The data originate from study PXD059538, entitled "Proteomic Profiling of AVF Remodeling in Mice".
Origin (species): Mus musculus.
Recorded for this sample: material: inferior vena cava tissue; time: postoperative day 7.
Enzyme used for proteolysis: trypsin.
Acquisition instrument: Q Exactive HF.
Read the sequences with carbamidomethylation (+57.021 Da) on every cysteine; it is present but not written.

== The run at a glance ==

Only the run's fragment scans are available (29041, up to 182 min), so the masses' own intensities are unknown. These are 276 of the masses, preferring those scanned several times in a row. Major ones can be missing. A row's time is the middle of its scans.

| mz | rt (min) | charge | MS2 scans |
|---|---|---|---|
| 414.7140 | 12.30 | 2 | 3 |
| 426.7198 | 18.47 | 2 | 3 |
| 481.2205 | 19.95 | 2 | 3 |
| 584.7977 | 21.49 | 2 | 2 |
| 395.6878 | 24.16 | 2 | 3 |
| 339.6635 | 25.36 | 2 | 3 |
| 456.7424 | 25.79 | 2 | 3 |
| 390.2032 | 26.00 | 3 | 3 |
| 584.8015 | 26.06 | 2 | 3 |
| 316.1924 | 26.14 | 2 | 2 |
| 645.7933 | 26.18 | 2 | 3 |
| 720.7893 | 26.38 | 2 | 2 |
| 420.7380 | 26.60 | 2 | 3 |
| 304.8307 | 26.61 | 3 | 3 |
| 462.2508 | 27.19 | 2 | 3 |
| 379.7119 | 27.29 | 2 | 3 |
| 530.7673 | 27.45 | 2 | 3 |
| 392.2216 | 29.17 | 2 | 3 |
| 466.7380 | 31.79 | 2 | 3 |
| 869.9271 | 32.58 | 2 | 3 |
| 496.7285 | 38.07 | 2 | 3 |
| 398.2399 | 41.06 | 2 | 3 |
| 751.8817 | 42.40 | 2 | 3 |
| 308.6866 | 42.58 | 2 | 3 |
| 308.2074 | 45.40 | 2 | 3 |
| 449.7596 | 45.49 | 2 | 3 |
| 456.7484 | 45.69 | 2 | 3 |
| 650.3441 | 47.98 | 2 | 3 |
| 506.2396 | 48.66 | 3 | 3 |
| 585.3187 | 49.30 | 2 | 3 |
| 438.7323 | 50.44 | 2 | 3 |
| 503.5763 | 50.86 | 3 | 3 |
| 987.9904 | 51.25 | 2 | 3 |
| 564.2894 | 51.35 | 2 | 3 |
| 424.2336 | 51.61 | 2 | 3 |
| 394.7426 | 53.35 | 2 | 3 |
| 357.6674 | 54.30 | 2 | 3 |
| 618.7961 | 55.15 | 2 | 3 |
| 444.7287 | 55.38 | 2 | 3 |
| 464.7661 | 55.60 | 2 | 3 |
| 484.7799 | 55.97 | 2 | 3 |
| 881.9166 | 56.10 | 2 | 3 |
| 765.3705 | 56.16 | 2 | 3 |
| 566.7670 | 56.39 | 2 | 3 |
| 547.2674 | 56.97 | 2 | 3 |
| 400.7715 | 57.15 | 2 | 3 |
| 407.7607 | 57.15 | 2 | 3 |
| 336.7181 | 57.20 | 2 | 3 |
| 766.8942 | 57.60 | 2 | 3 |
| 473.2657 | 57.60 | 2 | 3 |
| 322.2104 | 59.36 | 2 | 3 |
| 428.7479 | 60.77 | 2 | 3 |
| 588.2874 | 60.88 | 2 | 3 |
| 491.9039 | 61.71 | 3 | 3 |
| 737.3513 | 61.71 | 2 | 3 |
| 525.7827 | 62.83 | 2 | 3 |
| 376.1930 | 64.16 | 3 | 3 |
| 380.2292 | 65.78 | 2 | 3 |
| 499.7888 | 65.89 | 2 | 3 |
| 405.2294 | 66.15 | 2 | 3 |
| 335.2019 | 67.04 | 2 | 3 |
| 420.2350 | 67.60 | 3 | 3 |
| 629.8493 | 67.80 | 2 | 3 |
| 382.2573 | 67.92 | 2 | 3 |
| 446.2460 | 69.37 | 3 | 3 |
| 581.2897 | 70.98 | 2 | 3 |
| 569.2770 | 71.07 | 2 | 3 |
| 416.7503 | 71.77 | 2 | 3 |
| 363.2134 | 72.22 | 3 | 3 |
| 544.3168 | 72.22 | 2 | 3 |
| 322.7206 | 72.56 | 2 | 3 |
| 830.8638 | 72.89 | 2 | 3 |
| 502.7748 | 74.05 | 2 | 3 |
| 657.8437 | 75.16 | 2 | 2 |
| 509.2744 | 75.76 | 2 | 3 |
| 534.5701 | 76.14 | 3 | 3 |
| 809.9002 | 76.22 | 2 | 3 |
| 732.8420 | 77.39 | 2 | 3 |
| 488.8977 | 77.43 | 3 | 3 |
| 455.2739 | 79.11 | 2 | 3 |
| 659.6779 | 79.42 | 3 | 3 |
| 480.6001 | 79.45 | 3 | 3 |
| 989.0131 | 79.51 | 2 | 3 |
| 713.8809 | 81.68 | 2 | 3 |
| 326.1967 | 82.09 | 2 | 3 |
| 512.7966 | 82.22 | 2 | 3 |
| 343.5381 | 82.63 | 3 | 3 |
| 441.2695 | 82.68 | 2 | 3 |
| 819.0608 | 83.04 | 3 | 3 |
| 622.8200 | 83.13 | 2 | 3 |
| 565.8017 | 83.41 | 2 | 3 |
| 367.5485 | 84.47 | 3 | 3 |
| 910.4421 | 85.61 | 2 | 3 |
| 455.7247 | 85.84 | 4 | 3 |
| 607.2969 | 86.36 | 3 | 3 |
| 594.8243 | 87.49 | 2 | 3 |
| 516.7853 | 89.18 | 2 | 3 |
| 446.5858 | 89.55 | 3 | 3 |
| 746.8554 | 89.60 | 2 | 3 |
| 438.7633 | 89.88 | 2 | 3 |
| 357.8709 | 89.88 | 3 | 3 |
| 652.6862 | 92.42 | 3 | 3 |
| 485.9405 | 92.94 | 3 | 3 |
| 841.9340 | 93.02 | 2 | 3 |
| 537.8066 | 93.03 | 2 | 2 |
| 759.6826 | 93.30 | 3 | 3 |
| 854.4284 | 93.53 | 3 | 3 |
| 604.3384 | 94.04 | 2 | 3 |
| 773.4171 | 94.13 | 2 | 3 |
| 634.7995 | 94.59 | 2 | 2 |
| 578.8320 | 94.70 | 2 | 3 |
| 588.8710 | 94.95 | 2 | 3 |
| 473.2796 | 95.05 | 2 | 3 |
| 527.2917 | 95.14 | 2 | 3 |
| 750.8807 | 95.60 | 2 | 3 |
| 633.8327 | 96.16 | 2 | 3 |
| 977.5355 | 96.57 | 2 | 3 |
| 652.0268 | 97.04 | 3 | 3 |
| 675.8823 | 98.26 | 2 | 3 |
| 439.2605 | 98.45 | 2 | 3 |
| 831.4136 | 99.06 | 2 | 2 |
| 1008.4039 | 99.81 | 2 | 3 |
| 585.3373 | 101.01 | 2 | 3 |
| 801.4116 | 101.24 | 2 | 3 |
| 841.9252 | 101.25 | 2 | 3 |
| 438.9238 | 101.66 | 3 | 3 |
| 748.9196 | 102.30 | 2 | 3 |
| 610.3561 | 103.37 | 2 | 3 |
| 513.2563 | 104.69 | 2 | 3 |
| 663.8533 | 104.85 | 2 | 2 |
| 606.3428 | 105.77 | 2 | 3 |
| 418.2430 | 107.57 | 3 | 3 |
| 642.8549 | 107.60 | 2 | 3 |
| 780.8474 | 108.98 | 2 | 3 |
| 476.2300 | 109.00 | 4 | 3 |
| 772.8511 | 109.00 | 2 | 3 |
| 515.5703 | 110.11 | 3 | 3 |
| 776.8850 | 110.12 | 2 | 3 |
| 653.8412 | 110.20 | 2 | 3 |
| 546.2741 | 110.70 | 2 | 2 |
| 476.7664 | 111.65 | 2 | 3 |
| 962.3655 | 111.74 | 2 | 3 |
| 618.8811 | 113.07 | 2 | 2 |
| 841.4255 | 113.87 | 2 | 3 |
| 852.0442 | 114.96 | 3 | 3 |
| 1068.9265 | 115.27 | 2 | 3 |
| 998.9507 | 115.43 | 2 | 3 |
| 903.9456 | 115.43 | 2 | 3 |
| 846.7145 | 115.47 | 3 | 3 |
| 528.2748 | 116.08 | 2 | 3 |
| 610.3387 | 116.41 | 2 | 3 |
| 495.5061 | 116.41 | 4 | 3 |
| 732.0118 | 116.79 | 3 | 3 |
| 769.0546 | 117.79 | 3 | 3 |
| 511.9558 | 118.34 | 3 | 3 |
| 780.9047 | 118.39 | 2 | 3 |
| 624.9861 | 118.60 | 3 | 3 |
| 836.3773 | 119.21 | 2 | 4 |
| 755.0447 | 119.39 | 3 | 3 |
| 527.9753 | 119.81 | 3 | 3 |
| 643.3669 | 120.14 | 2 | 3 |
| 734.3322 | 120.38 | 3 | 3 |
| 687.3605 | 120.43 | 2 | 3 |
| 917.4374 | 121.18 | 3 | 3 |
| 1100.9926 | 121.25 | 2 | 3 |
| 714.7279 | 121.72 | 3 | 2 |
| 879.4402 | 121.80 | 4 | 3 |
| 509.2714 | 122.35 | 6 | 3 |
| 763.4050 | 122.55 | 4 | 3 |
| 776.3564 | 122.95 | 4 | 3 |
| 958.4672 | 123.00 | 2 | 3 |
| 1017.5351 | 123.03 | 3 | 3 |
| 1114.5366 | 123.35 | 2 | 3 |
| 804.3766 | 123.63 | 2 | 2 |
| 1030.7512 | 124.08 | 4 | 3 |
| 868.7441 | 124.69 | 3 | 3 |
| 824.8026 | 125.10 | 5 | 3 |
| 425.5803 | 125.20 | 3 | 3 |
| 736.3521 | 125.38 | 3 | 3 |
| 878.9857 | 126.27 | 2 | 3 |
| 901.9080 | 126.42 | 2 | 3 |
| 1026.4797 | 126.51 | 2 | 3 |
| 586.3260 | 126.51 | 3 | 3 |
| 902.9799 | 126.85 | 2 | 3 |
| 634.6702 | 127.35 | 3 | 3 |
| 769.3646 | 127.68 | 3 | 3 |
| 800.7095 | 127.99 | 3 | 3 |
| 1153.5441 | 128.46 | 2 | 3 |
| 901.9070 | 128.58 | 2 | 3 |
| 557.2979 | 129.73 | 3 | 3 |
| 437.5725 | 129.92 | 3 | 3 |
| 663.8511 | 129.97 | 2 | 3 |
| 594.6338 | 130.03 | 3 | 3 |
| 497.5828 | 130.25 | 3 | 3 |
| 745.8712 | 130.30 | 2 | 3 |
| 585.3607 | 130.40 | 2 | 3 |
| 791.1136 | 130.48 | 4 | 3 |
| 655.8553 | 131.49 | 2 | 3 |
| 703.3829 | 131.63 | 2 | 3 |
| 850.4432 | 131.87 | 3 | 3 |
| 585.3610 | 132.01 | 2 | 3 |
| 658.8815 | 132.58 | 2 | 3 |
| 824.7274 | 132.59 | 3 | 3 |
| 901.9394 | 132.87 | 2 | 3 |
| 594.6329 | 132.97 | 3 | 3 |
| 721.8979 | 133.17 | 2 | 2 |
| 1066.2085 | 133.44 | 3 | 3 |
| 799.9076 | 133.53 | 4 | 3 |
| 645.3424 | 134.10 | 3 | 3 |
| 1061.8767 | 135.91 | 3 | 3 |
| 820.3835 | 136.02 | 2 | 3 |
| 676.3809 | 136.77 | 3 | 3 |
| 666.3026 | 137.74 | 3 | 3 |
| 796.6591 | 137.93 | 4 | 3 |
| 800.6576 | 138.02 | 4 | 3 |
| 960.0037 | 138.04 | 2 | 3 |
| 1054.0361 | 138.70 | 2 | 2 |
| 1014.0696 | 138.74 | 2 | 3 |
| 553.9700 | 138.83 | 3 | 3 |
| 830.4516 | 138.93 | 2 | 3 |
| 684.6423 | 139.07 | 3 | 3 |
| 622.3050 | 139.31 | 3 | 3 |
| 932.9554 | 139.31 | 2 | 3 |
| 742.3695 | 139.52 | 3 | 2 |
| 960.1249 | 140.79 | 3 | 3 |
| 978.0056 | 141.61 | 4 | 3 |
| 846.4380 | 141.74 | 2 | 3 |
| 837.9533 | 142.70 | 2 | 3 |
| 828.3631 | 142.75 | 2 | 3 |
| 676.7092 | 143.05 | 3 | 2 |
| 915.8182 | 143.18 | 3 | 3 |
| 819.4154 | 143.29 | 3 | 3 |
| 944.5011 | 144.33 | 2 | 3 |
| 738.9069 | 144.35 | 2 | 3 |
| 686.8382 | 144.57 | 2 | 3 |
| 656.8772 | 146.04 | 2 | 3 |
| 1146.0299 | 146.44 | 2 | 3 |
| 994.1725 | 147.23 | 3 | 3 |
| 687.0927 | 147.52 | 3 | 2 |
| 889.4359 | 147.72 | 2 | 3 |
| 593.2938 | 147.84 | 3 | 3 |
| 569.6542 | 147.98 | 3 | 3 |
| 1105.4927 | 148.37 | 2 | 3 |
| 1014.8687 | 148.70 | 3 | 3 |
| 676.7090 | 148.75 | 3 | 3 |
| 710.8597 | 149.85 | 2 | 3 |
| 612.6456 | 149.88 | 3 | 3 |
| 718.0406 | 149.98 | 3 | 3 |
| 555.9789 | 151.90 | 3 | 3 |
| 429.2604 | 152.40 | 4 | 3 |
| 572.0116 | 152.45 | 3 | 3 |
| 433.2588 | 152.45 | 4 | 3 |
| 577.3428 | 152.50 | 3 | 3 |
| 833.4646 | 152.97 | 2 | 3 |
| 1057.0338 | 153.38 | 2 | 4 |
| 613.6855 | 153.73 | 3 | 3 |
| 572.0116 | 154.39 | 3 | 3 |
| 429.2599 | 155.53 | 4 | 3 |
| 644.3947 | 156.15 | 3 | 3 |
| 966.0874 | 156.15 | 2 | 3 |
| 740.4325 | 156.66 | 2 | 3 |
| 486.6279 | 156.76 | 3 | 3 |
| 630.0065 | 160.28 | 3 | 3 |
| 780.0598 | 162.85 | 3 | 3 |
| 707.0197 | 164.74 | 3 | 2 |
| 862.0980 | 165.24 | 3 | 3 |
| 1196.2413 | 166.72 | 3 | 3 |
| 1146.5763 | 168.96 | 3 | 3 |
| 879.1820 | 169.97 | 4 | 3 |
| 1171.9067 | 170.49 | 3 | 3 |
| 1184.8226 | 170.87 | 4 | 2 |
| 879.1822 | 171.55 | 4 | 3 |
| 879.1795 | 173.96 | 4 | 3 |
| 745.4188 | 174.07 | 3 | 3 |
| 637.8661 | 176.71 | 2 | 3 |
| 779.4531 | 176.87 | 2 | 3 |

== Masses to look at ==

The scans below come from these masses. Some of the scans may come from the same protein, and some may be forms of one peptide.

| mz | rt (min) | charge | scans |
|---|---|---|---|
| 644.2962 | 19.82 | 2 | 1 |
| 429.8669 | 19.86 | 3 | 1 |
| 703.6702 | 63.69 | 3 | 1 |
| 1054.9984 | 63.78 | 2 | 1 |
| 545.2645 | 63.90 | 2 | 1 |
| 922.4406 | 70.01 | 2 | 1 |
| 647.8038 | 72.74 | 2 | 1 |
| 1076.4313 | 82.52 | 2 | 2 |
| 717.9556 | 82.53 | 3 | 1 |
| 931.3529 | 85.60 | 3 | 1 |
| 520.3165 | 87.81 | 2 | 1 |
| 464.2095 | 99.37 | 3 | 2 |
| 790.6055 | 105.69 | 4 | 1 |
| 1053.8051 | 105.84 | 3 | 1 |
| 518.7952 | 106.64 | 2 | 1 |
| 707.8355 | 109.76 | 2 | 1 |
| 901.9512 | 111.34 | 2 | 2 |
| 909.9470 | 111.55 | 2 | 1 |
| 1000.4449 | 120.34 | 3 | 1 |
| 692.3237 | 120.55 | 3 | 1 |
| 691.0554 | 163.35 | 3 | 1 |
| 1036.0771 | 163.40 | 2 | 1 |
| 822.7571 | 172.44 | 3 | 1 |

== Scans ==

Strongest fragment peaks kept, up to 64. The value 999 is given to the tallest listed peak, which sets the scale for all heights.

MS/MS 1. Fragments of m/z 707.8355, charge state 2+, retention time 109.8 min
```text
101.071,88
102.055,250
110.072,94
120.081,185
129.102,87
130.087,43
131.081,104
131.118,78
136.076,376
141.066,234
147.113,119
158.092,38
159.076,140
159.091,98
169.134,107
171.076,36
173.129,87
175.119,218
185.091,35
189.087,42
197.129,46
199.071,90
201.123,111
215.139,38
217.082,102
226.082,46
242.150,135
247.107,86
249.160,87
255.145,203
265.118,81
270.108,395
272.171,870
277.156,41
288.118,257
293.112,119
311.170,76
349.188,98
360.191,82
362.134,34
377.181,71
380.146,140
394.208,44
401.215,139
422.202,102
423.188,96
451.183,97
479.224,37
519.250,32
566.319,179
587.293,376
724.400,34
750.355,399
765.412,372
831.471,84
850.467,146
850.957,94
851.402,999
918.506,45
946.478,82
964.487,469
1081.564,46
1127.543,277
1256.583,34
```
Matched peaks: {"y1 +R": 175.119, "y2 +P": 272.171, "y3 +E": 401.215, "y4 +W": 587.293, "y5 +Y": 750.355, "y6 +T": 851.402, "y7 +L": 964.487, "y8 +Y": 1127.543, "y9 +E": 1256.583, "b2 +AS": 159.076, "b3 +E": 288.118, "b4 +Y": 451.183, "y1-NH3": 158.092, "y2-NH3": 255.145, "y7-H2O": 946.478, "b2-H2O": 141.066, "b3-H2O": 270.108, "a2": 131.081, "a4": 423.188, "int. SE-CO": 189.087, "int. LT-H2O": 197.129, "int. SE-H2O": 199.071, "int. LT": 215.139, "int. SE": 217.082, "int. TY-H2O": 247.107, "int. YL-CO": 249.160, "int. TY": 265.118, "int. YL": 277.156, "int. EY": 293.112, "int. SEY-H2O": 362.134, "int. SEY": 380.146, "E immonium": 102.055, "Y immonium": 136.076, "W immonium": 159.091}
Assignment: ASEYLTYWEPR (secure)

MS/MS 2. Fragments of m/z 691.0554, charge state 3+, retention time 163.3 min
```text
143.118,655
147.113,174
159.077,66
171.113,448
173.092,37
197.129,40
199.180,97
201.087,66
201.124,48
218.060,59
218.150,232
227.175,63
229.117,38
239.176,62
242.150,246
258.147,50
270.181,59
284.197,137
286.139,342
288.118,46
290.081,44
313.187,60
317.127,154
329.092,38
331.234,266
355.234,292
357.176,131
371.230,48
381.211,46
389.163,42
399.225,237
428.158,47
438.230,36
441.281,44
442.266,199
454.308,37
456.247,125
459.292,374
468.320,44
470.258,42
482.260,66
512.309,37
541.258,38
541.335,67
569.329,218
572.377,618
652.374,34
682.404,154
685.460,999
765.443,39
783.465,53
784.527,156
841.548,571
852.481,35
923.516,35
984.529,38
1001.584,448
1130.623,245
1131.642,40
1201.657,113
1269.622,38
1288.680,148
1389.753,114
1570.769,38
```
Matched peaks: {"y1 +K": 147.113, "y2 +A": 218.150, "y3 +L": 331.234, "y4 +Q": 459.292, "y5 +L": 572.377, "y6 +L": 685.460, "y7 +V": 784.527, "y8 +G": 841.548, "y9 +C": 1001.584, "y10 +E": 1130.623, "y11 +A": 1201.657, "y12 +S": 1288.680, "y13 +T": 1389.753, "b2 +AV": 171.113, "b3 +L": 284.197, "b4 +D": 399.225, "b5 +G": 456.247, "b6 +L": 569.329, "b7 +L": 682.404, "b8 +T": 783.465, "y2-NH3": 201.124, "y4-H2O": 441.281, "y4-NH3": 442.266, "b4-H2O": 381.211, "b5-H2O": 438.230, "b8-H2O": 765.443, "b9-H2O": 852.481, "b10-H2O": 923.516, "b13-H2O": 1269.622, "a2": 143.118, "a4": 371.230, "a6": 541.335, "int. SA": 159.077, "int. AE-CO": 173.092, "int. LL-CO": 199.180, "int. AE": 201.087, "int. CG": 218.060, "int. LL": 227.175, "int. LD": 229.117, "int. LQ": 242.150, "int. GVL": 270.181, "int. LDG": 286.139, "int. SAE": 288.118, "int. EC": 290.081, "int. QLA": 313.187, "int. CGV": 317.127, "int. LLQ": 355.234, "int. TSAE": 389.163, "int. LLQL": 468.320}
Assignment: AVLDGLLTSAECGVLLQLAK (secure)

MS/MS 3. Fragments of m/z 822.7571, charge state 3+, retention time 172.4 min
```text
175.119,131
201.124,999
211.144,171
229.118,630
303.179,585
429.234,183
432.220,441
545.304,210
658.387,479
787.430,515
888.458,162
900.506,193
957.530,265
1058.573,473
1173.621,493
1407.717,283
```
Matched peaks: {"y1 +R": 175.119, "y2 +Q": 303.179, "y3 +E": 432.220, "y4 +L": 545.304, "y5 +L": 658.387, "y6 +E": 787.430, "y7 +L": 900.506, "y8 +G": 957.530, "y9 +T": 1058.573, "y10 +D": 1173.621, "y12 +AY": 1407.717, "b2 +DL": 229.118, "b4 +VT": 429.234, "a2": 201.124, "int. PL": 211.144}
Assignment: DLVTPLYWAAYDTGLELLEQR (secure)

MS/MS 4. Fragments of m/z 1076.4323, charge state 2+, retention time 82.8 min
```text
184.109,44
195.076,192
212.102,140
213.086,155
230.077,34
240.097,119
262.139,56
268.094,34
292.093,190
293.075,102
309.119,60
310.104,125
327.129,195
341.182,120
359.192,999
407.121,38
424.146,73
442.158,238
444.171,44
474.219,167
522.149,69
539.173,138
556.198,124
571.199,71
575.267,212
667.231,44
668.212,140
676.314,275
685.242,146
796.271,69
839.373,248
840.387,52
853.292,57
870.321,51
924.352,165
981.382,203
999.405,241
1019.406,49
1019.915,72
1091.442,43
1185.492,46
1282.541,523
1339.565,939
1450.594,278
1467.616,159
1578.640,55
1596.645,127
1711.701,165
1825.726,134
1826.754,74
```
Matched peaks: {"y2 +DK": 262.139, "y3 +P": 359.192, "y4 +D": 474.219, "y5 +T": 575.267, "y6 +T": 676.314, "y7 +Y": 839.373, "y8 +C": 999.405, "y9 +W": 1185.492, "y10 +P": 1282.541, "y11 +G": 1339.565, "y12 +Q": 1467.616, "y13 +E": 1596.645, "y14 +D": 1711.701, "y15 +N": 1825.726, "y17^2 +PD": 1019.406, "b2 +NP": 212.102, "b3 +D": 327.129, "b5 +ND": 556.198, "b6 +E": 685.242, "b8 +QG": 870.321, "y3-H2O": 341.182, "y12-NH3": 1450.594, "y13-H2O": 1578.640, "b2-NH3": 195.076, "b3-H2O": 309.119, "b3-NH3": 310.104, "b4-NH3": 424.146, "b5-NH3": 539.173, "b6-H2O": 667.231, "b6-NH3": 668.212, "b7-NH3": 796.271, "b8-NH3": 853.292, "a2": 184.109, "int. PD": 213.086, "int. DN": 230.077, "int. PDND": 442.158, "int. PWC": 444.171, "int. PDNDE": 571.199, "y17^2 isotope": 1019.915}
Assignment: NPDNDEQGPWCYTTDPDK (secure)

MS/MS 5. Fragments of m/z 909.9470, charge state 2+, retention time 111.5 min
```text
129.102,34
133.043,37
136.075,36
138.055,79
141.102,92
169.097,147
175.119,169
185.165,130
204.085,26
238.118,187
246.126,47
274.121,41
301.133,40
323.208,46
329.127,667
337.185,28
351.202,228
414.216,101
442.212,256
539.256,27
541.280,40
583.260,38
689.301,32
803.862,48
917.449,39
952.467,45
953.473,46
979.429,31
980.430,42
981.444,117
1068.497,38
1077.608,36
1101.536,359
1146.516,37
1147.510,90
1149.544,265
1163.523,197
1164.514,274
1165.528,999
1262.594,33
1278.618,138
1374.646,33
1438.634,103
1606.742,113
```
Matched peaks: {"y1 +R": 175.119, "y8": 981.444, "y9 +S": 1068.497, "y10 +P": 1165.528, "y10^2": 583.260, "y11 +L": 1278.618, "y12 +C": 1438.634, "y14 +PA": 1606.742, "y14^2": 803.862, "b5": 541.280, "y8-CH4SO": 917.449, "y10-CH4SO": 1101.536, "y10-H2O": 1147.510, "y12-CH4SO": 1374.646, "a2": 185.165, "int. PAC": 329.127, "int. IPAC": 442.212, "C(cam) immonium": 133.043, "Y immonium": 136.075}
Assignment: VIPACLPSPNYM[Oxidation]VADR (probable)

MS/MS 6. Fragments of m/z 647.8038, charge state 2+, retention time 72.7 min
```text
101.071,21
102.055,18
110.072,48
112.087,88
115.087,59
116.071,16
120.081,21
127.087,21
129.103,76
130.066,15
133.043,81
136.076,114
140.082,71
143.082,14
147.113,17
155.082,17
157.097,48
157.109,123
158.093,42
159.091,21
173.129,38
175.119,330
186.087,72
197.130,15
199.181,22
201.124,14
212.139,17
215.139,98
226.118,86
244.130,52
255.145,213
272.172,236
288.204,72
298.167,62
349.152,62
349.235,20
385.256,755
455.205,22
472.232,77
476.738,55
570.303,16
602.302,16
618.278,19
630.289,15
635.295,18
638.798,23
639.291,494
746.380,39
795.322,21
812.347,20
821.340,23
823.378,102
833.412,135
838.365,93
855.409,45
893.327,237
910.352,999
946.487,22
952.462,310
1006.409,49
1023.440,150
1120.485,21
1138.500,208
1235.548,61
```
Matched peaks: {"y1 +R": 175.119, "y2 +P": 272.172, "y3 +I": 385.256, "y6 +YCD": 823.378, "y8 +WE": 1138.500, "b3 +RWE": 472.232, "b4 +Y": 635.295, "b5 +C": 795.322, "b6 +D": 910.352, "b7 +I": 1023.440, "b8 +P": 1120.485, "y1-H2O": 157.109, "y1-NH3": 158.093, "y2-NH3": 255.145, "b3-NH3": 455.205, "b6-NH3": 893.327, "b7-NH3": 1006.409, "precursor-H2O^2": 638.798, "precursor-NH3^2": 639.291, "E immonium": 102.055, "R-NH3 immonium": 112.087, "C(cam) immonium": 133.043, "Y immonium": 136.076, "W immonium": 159.091}
Assignment: RWEYCDIPR (secure)

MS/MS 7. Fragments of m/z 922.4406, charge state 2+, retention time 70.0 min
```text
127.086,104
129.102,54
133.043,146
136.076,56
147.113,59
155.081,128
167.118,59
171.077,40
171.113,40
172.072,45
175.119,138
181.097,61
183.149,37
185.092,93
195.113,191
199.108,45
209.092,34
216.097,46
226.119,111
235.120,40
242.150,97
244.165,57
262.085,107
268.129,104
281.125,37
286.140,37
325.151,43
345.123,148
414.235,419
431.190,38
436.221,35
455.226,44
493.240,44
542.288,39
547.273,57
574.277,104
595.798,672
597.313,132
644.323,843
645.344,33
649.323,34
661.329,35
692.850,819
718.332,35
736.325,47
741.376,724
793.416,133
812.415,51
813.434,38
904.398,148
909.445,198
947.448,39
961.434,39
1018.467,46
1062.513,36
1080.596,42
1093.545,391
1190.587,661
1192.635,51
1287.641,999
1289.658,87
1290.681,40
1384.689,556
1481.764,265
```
Matched peaks: {"y1 +K": 147.113, "y7": 909.445, "y9^2 +PS": 547.273, "y10 +P": 1190.587, "y10^2": 595.798, "y11 +P": 1287.641, "y11^2": 644.323, "y12 +P": 1384.689, "y12^2": 692.850, "y13^2 +P": 741.376, "b2 +CT": 262.085, "y1-H2O": 129.102, "b3-H2O": 345.123, "a1": 133.043, "int. PP-CO": 167.118, "int. TP-CO": 171.113, "int. TP-H2O": 181.097, "int. PS": 185.092, "int. PP": 195.113, "int. TP": 199.108, "int. SPT-H2O": 268.129, "int. SPT": 286.140, "Y immonium": 136.076}
Assignment: CTTPPPPPSPTYQCLK (secure)

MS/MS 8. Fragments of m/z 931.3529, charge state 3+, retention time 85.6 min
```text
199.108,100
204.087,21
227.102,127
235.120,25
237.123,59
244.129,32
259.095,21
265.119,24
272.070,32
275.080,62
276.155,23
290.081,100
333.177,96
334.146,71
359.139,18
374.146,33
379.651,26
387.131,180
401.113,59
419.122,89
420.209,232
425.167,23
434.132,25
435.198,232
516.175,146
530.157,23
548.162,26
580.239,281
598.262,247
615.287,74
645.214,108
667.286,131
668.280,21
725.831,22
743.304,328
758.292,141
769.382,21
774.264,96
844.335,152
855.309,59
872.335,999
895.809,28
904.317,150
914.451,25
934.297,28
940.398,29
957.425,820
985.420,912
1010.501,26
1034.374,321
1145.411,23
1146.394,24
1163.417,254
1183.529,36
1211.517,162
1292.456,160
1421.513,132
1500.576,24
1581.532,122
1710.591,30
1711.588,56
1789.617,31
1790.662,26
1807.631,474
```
Matched peaks: {"y2 +EK": 276.155, "y3 +G": 333.177, "y4 +S": 420.209, "y5 +C": 580.239, "y6 +Y": 743.304, "y8 +CM": 1034.374, "y9 +E": 1163.417, "y10 +E": 1292.456, "y11 +E": 1421.513, "y12 +C": 1581.532, "y14 +PE": 1807.631, "y14^2": 904.317, "b3 +RYD": 435.198, "b4 +Y": 598.262, "b5 +C": 758.292, "b5^2": 379.651, "b6 +N": 872.335, "b7 +I": 985.420, "b9 +PE": 1211.517, "b11 +CE": 1500.576, "y9-H2O": 1145.411, "y9-NH3": 1146.394, "y14-H2O": 1789.617, "y14-NH3^2": 895.809, "b6-NH3": 855.309, "a6": 844.335, "a7": 957.425, "int. PE-CO": 199.108, "int. PE": 227.102, "int. EC-H2O": 272.070, "int. CN": 275.080, "int. EC": 290.081, "int. PEC": 387.131, "int. ECE-H2O": 401.113, "int. ECE": 419.122, "int. CSGE": 434.132, "int. PECE": 516.175, "int. ECEE": 548.162, "int. PECEE": 645.214, "int. PECEEE": 774.264}
Assignment: RYDYCNIPECEEECMYCSGEK (secure)

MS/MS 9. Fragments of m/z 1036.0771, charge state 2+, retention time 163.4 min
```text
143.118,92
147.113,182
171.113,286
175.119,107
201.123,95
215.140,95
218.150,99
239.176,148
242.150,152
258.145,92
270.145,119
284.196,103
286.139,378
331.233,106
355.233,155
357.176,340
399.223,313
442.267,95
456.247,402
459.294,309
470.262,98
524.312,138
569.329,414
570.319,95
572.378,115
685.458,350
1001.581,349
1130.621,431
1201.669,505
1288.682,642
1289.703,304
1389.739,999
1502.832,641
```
Same neutral mass as scan 2, at another charge and at about the same time. The peaks in common include scan 2's y4, y5, y6, y9, y10, y11, y12 and y13.
Matched peaks: {"y1 +K": 147.113, "y2 +A": 218.150, "y3 +L": 331.233, "y4 +Q": 459.294, "y5 +L": 572.378, "y6 +L": 685.458, "y9 +CGV": 1001.581, "y10 +E": 1130.621, "y11 +A": 1201.669, "y12 +S": 1288.682, "y13 +T": 1389.739, "y14 +L": 1502.832, "b2 +AV": 171.113, "b3 +L": 284.196, "b4 +D": 399.223, "b5 +G": 456.247, "b6 +L": 569.329, "y2-NH3": 201.123, "y4-NH3": 442.267, "a2": 143.118, "int. LT": 215.140, "int. LQ": 242.150, "int. LDG": 286.139, "int. LLQ": 355.233}
Assignment: AVLDGLLTSAECGVLLQLAK (secure)

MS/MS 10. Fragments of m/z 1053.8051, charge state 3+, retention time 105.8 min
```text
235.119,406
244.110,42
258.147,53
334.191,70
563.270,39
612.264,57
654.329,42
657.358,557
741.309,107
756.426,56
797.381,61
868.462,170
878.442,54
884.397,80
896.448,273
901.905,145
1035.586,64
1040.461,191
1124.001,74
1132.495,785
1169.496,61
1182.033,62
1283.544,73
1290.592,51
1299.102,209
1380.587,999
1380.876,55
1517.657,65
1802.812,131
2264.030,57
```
Matched peaks: {"y4": 612.264, "y5 +E": 741.309, "y8 +GLE": 1040.461, "y9 +E": 1169.496, "y10 +N": 1283.544, "y11 +P": 1380.587, "y12 +H": 1517.657, "y15 +PST": 1802.812, "y15^2": 901.905, "y19": 2264.030, "y19^2": 1132.495, "y20^2 +V": 1182.033, "y22^2 +PH": 1299.102, "b2 +WG": 244.110, "b5 +ATF": 563.270, "b7 +PH": 797.381, "b8 +V": 896.448, "y19-NH3^2": 1124.001, "y22-NH3^2": 1290.592, "b8-H2O": 878.442, "int. PH": 235.119, "int. PHV": 334.191}
Assignment: WGATFPHVPNYSPSTHPNEGLEENYCR (probable)

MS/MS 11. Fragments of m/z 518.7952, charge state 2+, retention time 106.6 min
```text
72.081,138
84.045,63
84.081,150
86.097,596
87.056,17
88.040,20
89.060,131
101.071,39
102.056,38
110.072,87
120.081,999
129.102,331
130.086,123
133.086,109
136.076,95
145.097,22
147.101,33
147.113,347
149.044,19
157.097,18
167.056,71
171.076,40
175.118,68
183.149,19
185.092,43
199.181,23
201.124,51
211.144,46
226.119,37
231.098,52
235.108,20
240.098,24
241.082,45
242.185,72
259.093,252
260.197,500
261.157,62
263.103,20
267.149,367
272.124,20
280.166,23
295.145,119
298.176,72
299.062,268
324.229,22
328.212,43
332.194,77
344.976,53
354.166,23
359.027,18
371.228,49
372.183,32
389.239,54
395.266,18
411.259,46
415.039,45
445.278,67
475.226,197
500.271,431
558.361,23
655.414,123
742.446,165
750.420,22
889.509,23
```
Matched peaks: {"y1 +K": 147.113, "y2 +N": 261.157, "y3 +A": 332.194, "y4 +L": 445.278, "y5 +L": 558.361, "y6 +P": 655.414, "y6^2": 328.212, "y7 +S": 742.446, "y8 +F": 889.509, "b2 +FF": 295.145, "y1-H2O": 129.102, "y1-NH3": 130.086, "a2": 267.149, "int. SP-CO": 157.097, "int. PL-CO": 183.149, "int. SP": 185.092, "int. PL": 211.144, "int. FS": 235.108, "int. SPL-H2O": 280.166, "int. SPL": 298.176, "int. PLL": 324.229, "int. PLLA": 395.266, "int. SPLL": 411.259, "K-NH3 immonium": 84.081, "L/I immonium": 86.097, "N immonium": 87.056, "F immonium": 120.081}
Assignment: FFSPLLANK (secure)

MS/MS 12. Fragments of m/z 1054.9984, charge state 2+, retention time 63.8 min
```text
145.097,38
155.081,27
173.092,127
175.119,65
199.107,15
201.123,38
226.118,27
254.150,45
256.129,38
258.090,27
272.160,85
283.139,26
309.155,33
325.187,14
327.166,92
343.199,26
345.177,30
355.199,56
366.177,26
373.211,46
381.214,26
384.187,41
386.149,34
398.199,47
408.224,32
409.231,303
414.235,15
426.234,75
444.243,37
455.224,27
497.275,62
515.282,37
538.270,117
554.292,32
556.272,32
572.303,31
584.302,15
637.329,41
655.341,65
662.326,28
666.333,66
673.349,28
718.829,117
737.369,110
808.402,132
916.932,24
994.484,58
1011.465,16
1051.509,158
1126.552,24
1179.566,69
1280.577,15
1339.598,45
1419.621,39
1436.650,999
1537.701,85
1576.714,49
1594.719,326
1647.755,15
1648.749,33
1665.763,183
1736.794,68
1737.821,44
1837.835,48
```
Matched peaks: {"y1 +R": 175.119, "y3 +PH": 409.231, "y4 +E": 538.270, "y5 +Q": 666.333, "y6 +A": 737.369, "y7 +A": 808.402, "y8 +W": 994.484, "y9 +G": 1051.509, "y10 +Q": 1179.566, "y11 +C": 1339.598, "y12 +P": 1436.650, "y12^2": 718.829, "y13 +T": 1537.701, "y14 +G": 1594.719, "y15 +A": 1665.763, "y16 +A": 1736.794, "y17 +T": 1837.835, "b2 +TA": 173.092, "b3 +V": 272.160, "b4 +T": 373.211, "b5 +A": 444.243, "b6 +A": 515.282, "b7 +G": 572.303, "b8 +T": 673.349, "y12-NH3": 1419.621, "y14-H2O": 1576.714, "y15-H2O": 1647.755, "b2-H2O": 155.081, "b3-H2O": 254.150, "b4-H2O": 355.199, "b5-H2O": 426.234, "b6-H2O": 497.275, "b7-H2O": 554.292, "b8-H2O": 655.341, "a2": 145.097, "int. TP": 199.107, "int. VT": 201.123, "int. GTP": 256.129, "int. PC": 258.090, "int. AGTP": 327.166, "int. AVTA": 343.199, "int. PCQ": 386.149}
Assignment: TAVTAAGTPCQGWAAQEPHR (secure)

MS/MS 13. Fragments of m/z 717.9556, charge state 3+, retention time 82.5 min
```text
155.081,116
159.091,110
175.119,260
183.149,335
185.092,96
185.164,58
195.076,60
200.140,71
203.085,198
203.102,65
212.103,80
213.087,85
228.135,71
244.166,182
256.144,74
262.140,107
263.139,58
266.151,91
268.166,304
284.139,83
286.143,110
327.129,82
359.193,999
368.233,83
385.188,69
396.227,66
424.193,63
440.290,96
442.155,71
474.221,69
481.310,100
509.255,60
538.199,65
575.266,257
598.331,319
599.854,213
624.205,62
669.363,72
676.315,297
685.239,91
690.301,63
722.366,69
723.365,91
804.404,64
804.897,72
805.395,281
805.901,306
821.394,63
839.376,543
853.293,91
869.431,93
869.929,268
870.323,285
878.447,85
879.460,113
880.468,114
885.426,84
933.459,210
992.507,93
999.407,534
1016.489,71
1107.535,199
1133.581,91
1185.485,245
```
The same neutral mass as scan 4, in a different charge state and at about the same time. Recurring here: that scan's y2, y3, y4, y5, y6, y7, y8 and y9.
Matched peaks: {"y2 +DK": 262.140, "y3 +P": 359.193, "y4 +D": 474.221, "y5 +T": 575.266, "y6 +T": 676.315, "y7 +Y": 839.376, "y8 +C": 999.407, "y9 +W": 1185.485, "b2 +NP": 212.103, "b3 +D": 327.129, "b6 +NDE": 685.239, "b8 +QG": 870.323, "b2-NH3": 195.076, "b8-NH3": 853.293, "int. PDND": 442.155, "W immonium": 159.091}
Assignment: NPDNDEQGPWCYTTDPDK (secure)

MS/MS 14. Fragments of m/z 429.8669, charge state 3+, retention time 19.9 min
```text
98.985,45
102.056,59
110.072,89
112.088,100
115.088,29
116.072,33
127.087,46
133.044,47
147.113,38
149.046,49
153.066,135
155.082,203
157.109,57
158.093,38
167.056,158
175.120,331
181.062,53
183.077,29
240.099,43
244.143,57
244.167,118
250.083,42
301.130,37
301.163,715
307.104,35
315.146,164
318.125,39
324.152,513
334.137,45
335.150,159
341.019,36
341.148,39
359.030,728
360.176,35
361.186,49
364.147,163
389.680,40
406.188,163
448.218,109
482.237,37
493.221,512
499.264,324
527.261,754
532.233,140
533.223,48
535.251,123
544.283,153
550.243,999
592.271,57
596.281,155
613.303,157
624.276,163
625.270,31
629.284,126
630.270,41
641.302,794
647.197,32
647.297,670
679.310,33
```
Matched peaks: {"y1 +R": 175.120, "y2 +C": 335.150, "y3 +A": 406.188, "y4 +S": 493.221, "y5 +G": 550.243, "y6 +P": 647.297, "y6^2": 324.152, "b2 +RS": 244.143, "b3 +G": 301.163, "b5 +PE": 527.261, "b6 +N": 641.302, "y1-H2O": 157.109, "y1-NH3": 158.093, "y2-NH3": 318.125, "y5-H2O": 532.233, "y6-H2O": 629.284, "y6-NH3": 630.270, "y6-H2O^2": 315.146, "b6-NH3": 624.276, "b8-NH3^2": 389.680, "a5": 499.264, "int. GP-CO": 127.087, "int. GP": 155.082, "int. PEN": 341.148, "E immonium": 102.056, "R-NH3 immonium": 112.088, "C(cam) immonium": 133.044}
Assignment: RSGPENPGSACR (secure)

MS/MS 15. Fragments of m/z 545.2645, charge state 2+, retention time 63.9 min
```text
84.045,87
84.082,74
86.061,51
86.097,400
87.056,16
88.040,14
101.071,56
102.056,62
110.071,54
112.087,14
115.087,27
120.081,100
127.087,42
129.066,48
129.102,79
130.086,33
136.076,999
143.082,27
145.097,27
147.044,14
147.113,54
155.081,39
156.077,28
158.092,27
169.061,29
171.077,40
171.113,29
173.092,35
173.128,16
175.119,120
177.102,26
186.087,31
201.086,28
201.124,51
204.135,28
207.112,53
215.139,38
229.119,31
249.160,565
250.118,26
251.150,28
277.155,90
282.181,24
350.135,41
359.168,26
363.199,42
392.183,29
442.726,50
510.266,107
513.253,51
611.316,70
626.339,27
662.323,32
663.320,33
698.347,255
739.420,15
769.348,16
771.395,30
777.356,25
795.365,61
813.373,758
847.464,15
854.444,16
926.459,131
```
Matched peaks: {"y1 +R": 175.119, "y3 +TS": 363.199, "y4 +F": 510.266, "y5 +T": 611.316, "y6 +S": 698.347, "y7 +D": 813.373, "y8 +L": 926.459, "b2 +YL": 277.155, "b3 +D": 392.183, "y1-NH3": 158.092, "y7-H2O": 795.365, "a2": 249.160, "int. LD-CO": 201.124, "int. LD": 229.119, "L/I immonium": 86.097, "D immonium": 88.040, "R-NH3 immonium": 112.087, "F immonium": 120.081, "Y immonium": 136.076}
Assignment: YLDSTFTSR (secure)

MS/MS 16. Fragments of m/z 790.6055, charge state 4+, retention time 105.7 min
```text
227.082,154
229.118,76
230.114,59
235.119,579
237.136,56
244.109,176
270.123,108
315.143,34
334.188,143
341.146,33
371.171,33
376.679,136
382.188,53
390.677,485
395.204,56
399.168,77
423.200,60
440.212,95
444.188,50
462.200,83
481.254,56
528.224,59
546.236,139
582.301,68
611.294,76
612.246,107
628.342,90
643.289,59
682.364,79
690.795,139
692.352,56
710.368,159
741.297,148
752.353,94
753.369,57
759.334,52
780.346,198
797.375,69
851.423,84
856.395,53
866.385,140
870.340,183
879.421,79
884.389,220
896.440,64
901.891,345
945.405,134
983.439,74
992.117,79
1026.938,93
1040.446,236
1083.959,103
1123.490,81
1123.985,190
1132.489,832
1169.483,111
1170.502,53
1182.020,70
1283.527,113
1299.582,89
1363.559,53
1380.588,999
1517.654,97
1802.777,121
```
Same neutral mass as scan 10, in a different charge state and at about the same time. Shared peaks include scan 10's y9, y10, y11, y12, y15, y15^2, y19^2 and y20^2.
Matched peaks: {"y5": 741.297, "y6 +E": 870.340, "y8 +GL": 1040.446, "y9 +E": 1169.483, "y10 +N": 1283.527, "y11 +P": 1380.588, "y11^2": 690.795, "y12 +H": 1517.654, "y15 +PST": 1802.777, "y15^2": 901.891, "y16^2 +S": 945.405, "y17^2 +Y": 1026.938, "y18^2 +N": 1083.959, "y19^2 +P": 1132.489, "y20^2 +V": 1182.020, "y22^3 +PH": 866.385, "b2 +WG": 244.109, "b3 +A": 315.143, "b7": 797.375, "b8 +V": 896.440, "y11-NH3": 1363.559, "y19-H2O^2": 1123.490, "y19-NH3^2": 1123.985, "int. GAT": 230.114, "int. PH": 235.119, "int. HV": 237.136, "int. PHV": 334.188, "int. PNE": 341.146, "int. FPH": 382.188, "int. PSTH": 423.200, "int. PNYS": 462.200, "int. FPHV": 481.254}
Assignment: WGATFPHVPNYSPSTHPNEGLEENYCR (secure)

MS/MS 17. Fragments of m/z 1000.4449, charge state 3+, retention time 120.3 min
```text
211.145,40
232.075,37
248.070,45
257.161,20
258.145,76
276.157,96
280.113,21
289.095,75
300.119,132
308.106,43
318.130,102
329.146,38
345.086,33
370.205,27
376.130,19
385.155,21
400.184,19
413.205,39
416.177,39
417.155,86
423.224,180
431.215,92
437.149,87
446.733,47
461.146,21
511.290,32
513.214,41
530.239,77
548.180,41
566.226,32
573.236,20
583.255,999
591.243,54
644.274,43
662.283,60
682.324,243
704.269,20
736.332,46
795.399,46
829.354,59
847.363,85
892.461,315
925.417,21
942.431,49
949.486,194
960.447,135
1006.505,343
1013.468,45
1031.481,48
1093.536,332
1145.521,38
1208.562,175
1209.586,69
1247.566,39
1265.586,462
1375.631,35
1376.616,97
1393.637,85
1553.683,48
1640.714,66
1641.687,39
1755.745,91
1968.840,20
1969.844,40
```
Matched peaks: {"y2 +EK": 276.157, "y3 +F": 423.224, "y4 +C": 583.255, "y5 +V": 682.324, "y6 +L": 795.399, "y7 +P": 892.461, "y7^2": 446.733, "y8 +G": 949.486, "y9 +G": 1006.505, "y10 +S": 1093.536, "y11 +D": 1208.562, "y12 +G": 1265.586, "y13 +Q": 1393.637, "y14 +C": 1553.683, "y15 +S": 1640.714, "y16 +D": 1755.745, "y19 +GGV": 1968.840, "b3 +STE": 318.130, "b4 +L": 431.215, "b5 +C": 591.243, "b6 +A": 662.283, "b8 +GQ": 847.363, "b9 +L": 960.447, "b10 +A": 1031.481, "b12 +GG": 1145.521, "y2-H2O": 258.145, "y4-NH3": 566.226, "y12-H2O": 1247.566, "y13-H2O": 1375.631, "y13-NH3": 1376.616, "b3-H2O": 300.119, "b4-H2O": 413.205, "b5-H2O": 573.236, "b6-H2O": 644.274, "b8-H2O": 829.354, "b9-H2O": 942.431, "b10-H2O": 1013.468, "int. PL": 211.145, "int. CA": 232.075, "int. SC": 248.070, "int. CF-CO": 280.113, "int. CQ": 289.095, "int. CF": 308.106, "int. GGVD": 329.146, "int. SCQ": 376.130, "int. CAGQ": 417.155, "int. CFE": 437.149, "int. CQGD": 461.146, "y19 isotope": 1969.844}
Assignment: STELCAGQLAGGVDSCQGDSGGPLVCFEK (secure)

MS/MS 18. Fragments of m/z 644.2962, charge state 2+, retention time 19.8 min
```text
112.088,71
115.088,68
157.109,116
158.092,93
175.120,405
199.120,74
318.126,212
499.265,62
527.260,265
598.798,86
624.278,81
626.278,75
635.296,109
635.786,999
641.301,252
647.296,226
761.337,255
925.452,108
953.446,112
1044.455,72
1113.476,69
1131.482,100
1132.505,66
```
The same neutral mass as scan 14, in a different charge state and at about the same time. Shared peaks include that scan's b5, b6, y1 and y6.
Matched peaks: {"y1 +R": 175.120, "y6": 647.296, "y7 +N": 761.337, "y10 +GPE": 1044.455, "y11 +S": 1131.482, "b5": 527.260, "b6 +N": 641.301, "b10": 953.446, "b11 +C": 1113.476, "y1-H2O": 157.109, "y1-NH3": 158.092, "y2-NH3": 318.126, "b6-NH3": 624.278, "a5": 499.265, "a10": 925.452, "precursor-H2O^2": 635.296, "precursor-NH3^2": 635.786, "R-NH3 immonium": 112.088}
Assignment: RSGPENPGSACR (secure)

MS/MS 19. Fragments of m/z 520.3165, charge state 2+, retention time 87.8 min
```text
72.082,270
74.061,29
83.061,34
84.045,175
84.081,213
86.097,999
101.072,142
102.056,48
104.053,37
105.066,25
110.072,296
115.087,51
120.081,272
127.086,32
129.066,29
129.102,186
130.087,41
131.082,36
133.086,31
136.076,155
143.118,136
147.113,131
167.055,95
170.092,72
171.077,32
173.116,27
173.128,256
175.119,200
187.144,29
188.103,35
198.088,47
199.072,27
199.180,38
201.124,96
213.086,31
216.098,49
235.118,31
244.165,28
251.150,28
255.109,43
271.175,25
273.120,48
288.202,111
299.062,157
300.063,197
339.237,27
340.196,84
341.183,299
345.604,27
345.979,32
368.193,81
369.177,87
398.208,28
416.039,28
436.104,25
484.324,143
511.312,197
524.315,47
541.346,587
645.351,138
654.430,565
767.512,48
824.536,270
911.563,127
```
Matched peaks: {"y1 +R": 175.119, "y2 +I": 288.202, "y4 +PV": 484.324, "y5 +G": 541.346, "y5^2": 271.175, "y6 +L": 654.430, "y7 +I": 767.512, "y8 +G": 824.536, "y9 +S": 911.563, "b2 +QS": 216.098, "b3 +G": 273.120, "y5-NH3": 524.315, "b2-H2O": 198.088, "b2-NH3": 199.072, "b3-H2O": 255.109, "b4-H2O": 368.193, "b4-NH3": 369.177, "a1": 101.072, "a2": 188.103, "precursor-H2O^2": 511.312, "V immonium": 72.082, "Q-NH3 immonium": 84.045, "L/I immonium": 86.097}
Assignment: QSGILGPVIR (secure)

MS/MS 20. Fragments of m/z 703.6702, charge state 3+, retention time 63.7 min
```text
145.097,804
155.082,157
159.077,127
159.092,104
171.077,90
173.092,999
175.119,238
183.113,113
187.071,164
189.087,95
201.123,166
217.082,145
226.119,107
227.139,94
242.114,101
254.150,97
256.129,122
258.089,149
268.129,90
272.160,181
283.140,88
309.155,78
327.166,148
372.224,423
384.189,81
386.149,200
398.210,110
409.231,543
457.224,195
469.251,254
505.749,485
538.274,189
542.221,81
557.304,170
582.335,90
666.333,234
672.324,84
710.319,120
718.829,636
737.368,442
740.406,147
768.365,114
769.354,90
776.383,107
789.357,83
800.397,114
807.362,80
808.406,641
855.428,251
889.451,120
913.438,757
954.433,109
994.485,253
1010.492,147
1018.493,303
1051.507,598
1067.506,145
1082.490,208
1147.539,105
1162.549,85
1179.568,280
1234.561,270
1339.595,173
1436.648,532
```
Same neutral mass as scan 12, at another charge and at about the same time. Recurring here: scan 12's y6, y7, y8, y9, y10, y11, y12 and y12^2.
Matched peaks: {"y1 +R": 175.119, "y3 +PH": 409.231, "y4 +E": 538.274, "y5 +Q": 666.333, "y6 +A": 737.368, "y7 +A": 808.406, "y8 +W": 994.485, "y9 +G": 1051.507, "y10 +Q": 1179.568, "y11 +C": 1339.595, "y12 +P": 1436.648, "y12^2": 718.829, "y13^2 +T": 769.354, "b2 +TA": 173.092, "b3 +V": 272.160, "y10-NH3": 1162.549, "y12-NH3^2": 710.319, "y14-NH3^2": 789.357, "b2-H2O": 155.082, "b3-H2O": 254.150, "a2": 145.097, "int. GT": 159.077, "int. VT-H2O": 183.113, "int. VT": 201.123, "int. GTP": 256.129, "int. PC": 258.089, "int. AGTP": 327.166, "int. PCQ": 386.149, "W immonium": 159.092}
Assignment: TAVTAAGTPCQGWAAQEPHR (secure)

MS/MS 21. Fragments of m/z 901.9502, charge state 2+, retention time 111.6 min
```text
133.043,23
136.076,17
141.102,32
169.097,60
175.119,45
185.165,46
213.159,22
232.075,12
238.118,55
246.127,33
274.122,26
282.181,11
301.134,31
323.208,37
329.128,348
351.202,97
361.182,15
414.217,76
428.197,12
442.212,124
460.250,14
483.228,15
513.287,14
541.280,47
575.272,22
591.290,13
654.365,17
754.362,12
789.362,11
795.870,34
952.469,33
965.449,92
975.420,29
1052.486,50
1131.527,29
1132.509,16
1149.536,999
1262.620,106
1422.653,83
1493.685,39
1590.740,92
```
Compared with scan 5, the neutral mass is about 15.99 Da lighter. The peaks in common include scan 5's b5 and y1. Moved by the same mass, divided by the ion's charge: scan 5's y8 to 965.449, y9 to 1052.486, y10 to 1149.536, y10^2 to 575.272, y11 to 1262.620.
Matched peaks: {"y1 +R": 175.119, "y3 +AD": 361.182, "y4 +V": 460.250, "y5 +M": 591.290, "y6 +Y": 754.362, "y8 +PN": 965.449, "y8^2": 483.228, "y9 +S": 1052.486, "y10 +P": 1149.536, "y10^2": 575.272, "y11 +L": 1262.620, "y12 +C": 1422.653, "y13 +A": 1493.685, "y14 +P": 1590.740, "y14^2": 795.870, "b2 +VI": 213.159, "b5 +PAC": 541.280, "b6 +L": 654.365, "y10-H2O": 1131.527, "y10-NH3": 1132.509, "a2": 185.165, "a5": 513.287, "int. PA-CO": 141.102, "int. PA": 169.097, "int. AC": 232.075, "int. CL-CO": 246.127, "int. CL": 274.122, "int. IPA": 282.181, "int. PAC": 329.128, "int. IPAC": 442.212, "C(cam) immonium": 133.043, "Y immonium": 136.076}
Assignment: VIPACLPSPNYMVADR (secure)

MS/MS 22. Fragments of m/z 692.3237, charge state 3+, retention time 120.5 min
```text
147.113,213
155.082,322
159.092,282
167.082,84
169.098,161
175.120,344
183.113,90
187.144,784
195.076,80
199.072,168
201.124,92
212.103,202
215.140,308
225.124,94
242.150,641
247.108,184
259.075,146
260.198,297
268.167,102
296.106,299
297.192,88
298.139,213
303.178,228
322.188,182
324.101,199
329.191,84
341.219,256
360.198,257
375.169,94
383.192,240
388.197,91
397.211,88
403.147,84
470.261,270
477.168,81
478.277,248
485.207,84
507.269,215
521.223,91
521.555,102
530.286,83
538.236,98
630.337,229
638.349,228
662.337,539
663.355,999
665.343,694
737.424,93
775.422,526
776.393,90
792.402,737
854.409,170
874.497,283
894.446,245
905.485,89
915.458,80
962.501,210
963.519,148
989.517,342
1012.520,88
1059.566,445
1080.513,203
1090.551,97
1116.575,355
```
Matched peaks: {"y1 +R": 175.120, "y3 +AG": 303.178, "y4 +G": 360.198, "y5 +F": 507.269, "y7 +GT": 665.343, "y9 +TQ": 894.446, "y11 +GE": 1080.513, "b2 +TI": 215.140, "b3 +C": 375.169, "b4 +Y": 538.236, "y8-H2O^2": 388.197, "a2": 187.144, "W immonium": 159.092}
Assignment: TICYITGWGETQGTFGAGR (secure)

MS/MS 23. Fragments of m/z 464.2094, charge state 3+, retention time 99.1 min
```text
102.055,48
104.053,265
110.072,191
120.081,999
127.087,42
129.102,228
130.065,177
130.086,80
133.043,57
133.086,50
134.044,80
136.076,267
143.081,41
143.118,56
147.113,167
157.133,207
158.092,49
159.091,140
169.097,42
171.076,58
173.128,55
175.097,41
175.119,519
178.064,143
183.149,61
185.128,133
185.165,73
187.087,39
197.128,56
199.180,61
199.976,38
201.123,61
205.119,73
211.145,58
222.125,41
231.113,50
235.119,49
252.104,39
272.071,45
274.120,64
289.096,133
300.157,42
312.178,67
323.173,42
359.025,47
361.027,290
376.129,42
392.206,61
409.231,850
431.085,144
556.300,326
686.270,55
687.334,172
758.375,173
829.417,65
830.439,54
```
Matched peaks: {"y1 +R": 175.119, "y2 +H": 312.178, "y3 +P": 409.231, "y3^2": 205.119, "y4 +F": 556.300, "y5 +M": 687.334, "y6 +A": 758.375, "y7 +A": 829.417, "b2 +CQ": 289.096, "b3 +S": 376.129, "y1-NH3": 158.092, "y3-NH3": 392.206, "b2-NH3": 272.071, "b6-H2O": 686.270, "a1": 133.043, "int. AA": 143.081, "int. PH": 235.119, "int. SW": 274.120, "M immonium": 104.053, "H immonium": 110.072, "F immonium": 120.081, "W immonium": 159.091}
Assignment: CQSWAAMFPHR (secure)

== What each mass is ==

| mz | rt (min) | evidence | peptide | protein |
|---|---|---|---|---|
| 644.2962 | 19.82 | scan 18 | RSGPENPGSACR | F5 |
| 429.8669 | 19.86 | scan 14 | RSGPENPGSACR | F5 |
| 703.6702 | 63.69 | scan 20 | TAVTAAGTPCQGWAAQEPHR | Plg |
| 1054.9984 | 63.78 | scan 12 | TAVTAAGTPCQGWAAQEPHR | Plg |
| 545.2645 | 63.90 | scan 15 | YLDSTFTSR | F5 |
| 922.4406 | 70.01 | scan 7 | CTTPPPPPSPTYQCLK | Plg |
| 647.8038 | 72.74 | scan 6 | RWEYCDIPR | Plg |
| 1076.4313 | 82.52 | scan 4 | NPDNDEQGPWCYTTDPDK | Plg |
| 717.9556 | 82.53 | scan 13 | NPDNDEQGPWCYTTDPDK | Plg |
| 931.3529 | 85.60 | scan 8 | RYDYCNIPECEEECMYCSGEK | Plg |
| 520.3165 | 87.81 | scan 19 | QSGILGPVIR | F5 |
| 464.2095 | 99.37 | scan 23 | CQSWAAMFPHR | Plg |
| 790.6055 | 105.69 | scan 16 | WGATFPHVPNYSPSTHPNEGLEENYCR | Plg |
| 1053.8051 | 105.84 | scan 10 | WGATFPHVPNYSPSTHPNEGLEENYCR | Plg |
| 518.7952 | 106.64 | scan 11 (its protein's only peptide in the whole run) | FFSPLLANK | Rhag (rests on one peptide) |
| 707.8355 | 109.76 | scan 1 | ASEYLTYWEPR | F5 |
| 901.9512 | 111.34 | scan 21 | VIPACLPSPNYMVADR | Plg |
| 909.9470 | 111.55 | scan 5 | VIPACLPSPNYM[Oxidation]VADR | Plg |
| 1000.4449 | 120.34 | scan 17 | STELCAGQLAGGVDSCQGDSGGPLVCFEK | Plg |
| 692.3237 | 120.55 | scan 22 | TICYITGWGETQGTFGAGR | Plg |
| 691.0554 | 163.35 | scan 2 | AVLDGLLTSAECGVLLQLAK | P3h3 |
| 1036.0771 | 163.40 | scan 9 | AVLDGLLTSAECGVLLQLAK | P3h3 |
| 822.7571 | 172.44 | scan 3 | DLVTPLYWAAYDTGLELLEQR | P3h3 |

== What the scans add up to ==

- Scans 1, 14, 15, 18 and 19: 4 peptides of Coagulation factor V (F5, O88783). These scans cover residues 414-423, 1583-1591, 1675-1686 and 1884-1894 of its 2183 residues.
- Scans 2, 3 and 9: 2 peptides of Prolyl 3-hydroxylase 3 (P3h3, Q8CG70). These scans cover residues 208-228 and 463-482 of its 732 residues.
- Scans 4, 5, 6, 7, 8, 10, 12, 13, 16, 17, 20, 21, 22 and 23: 10 peptides of Plasminogen (Plg, P20918). These scans cover residues 127-192, 253-277, 398-408, 493-512, 683-717 and 743-771 of its 812 residues.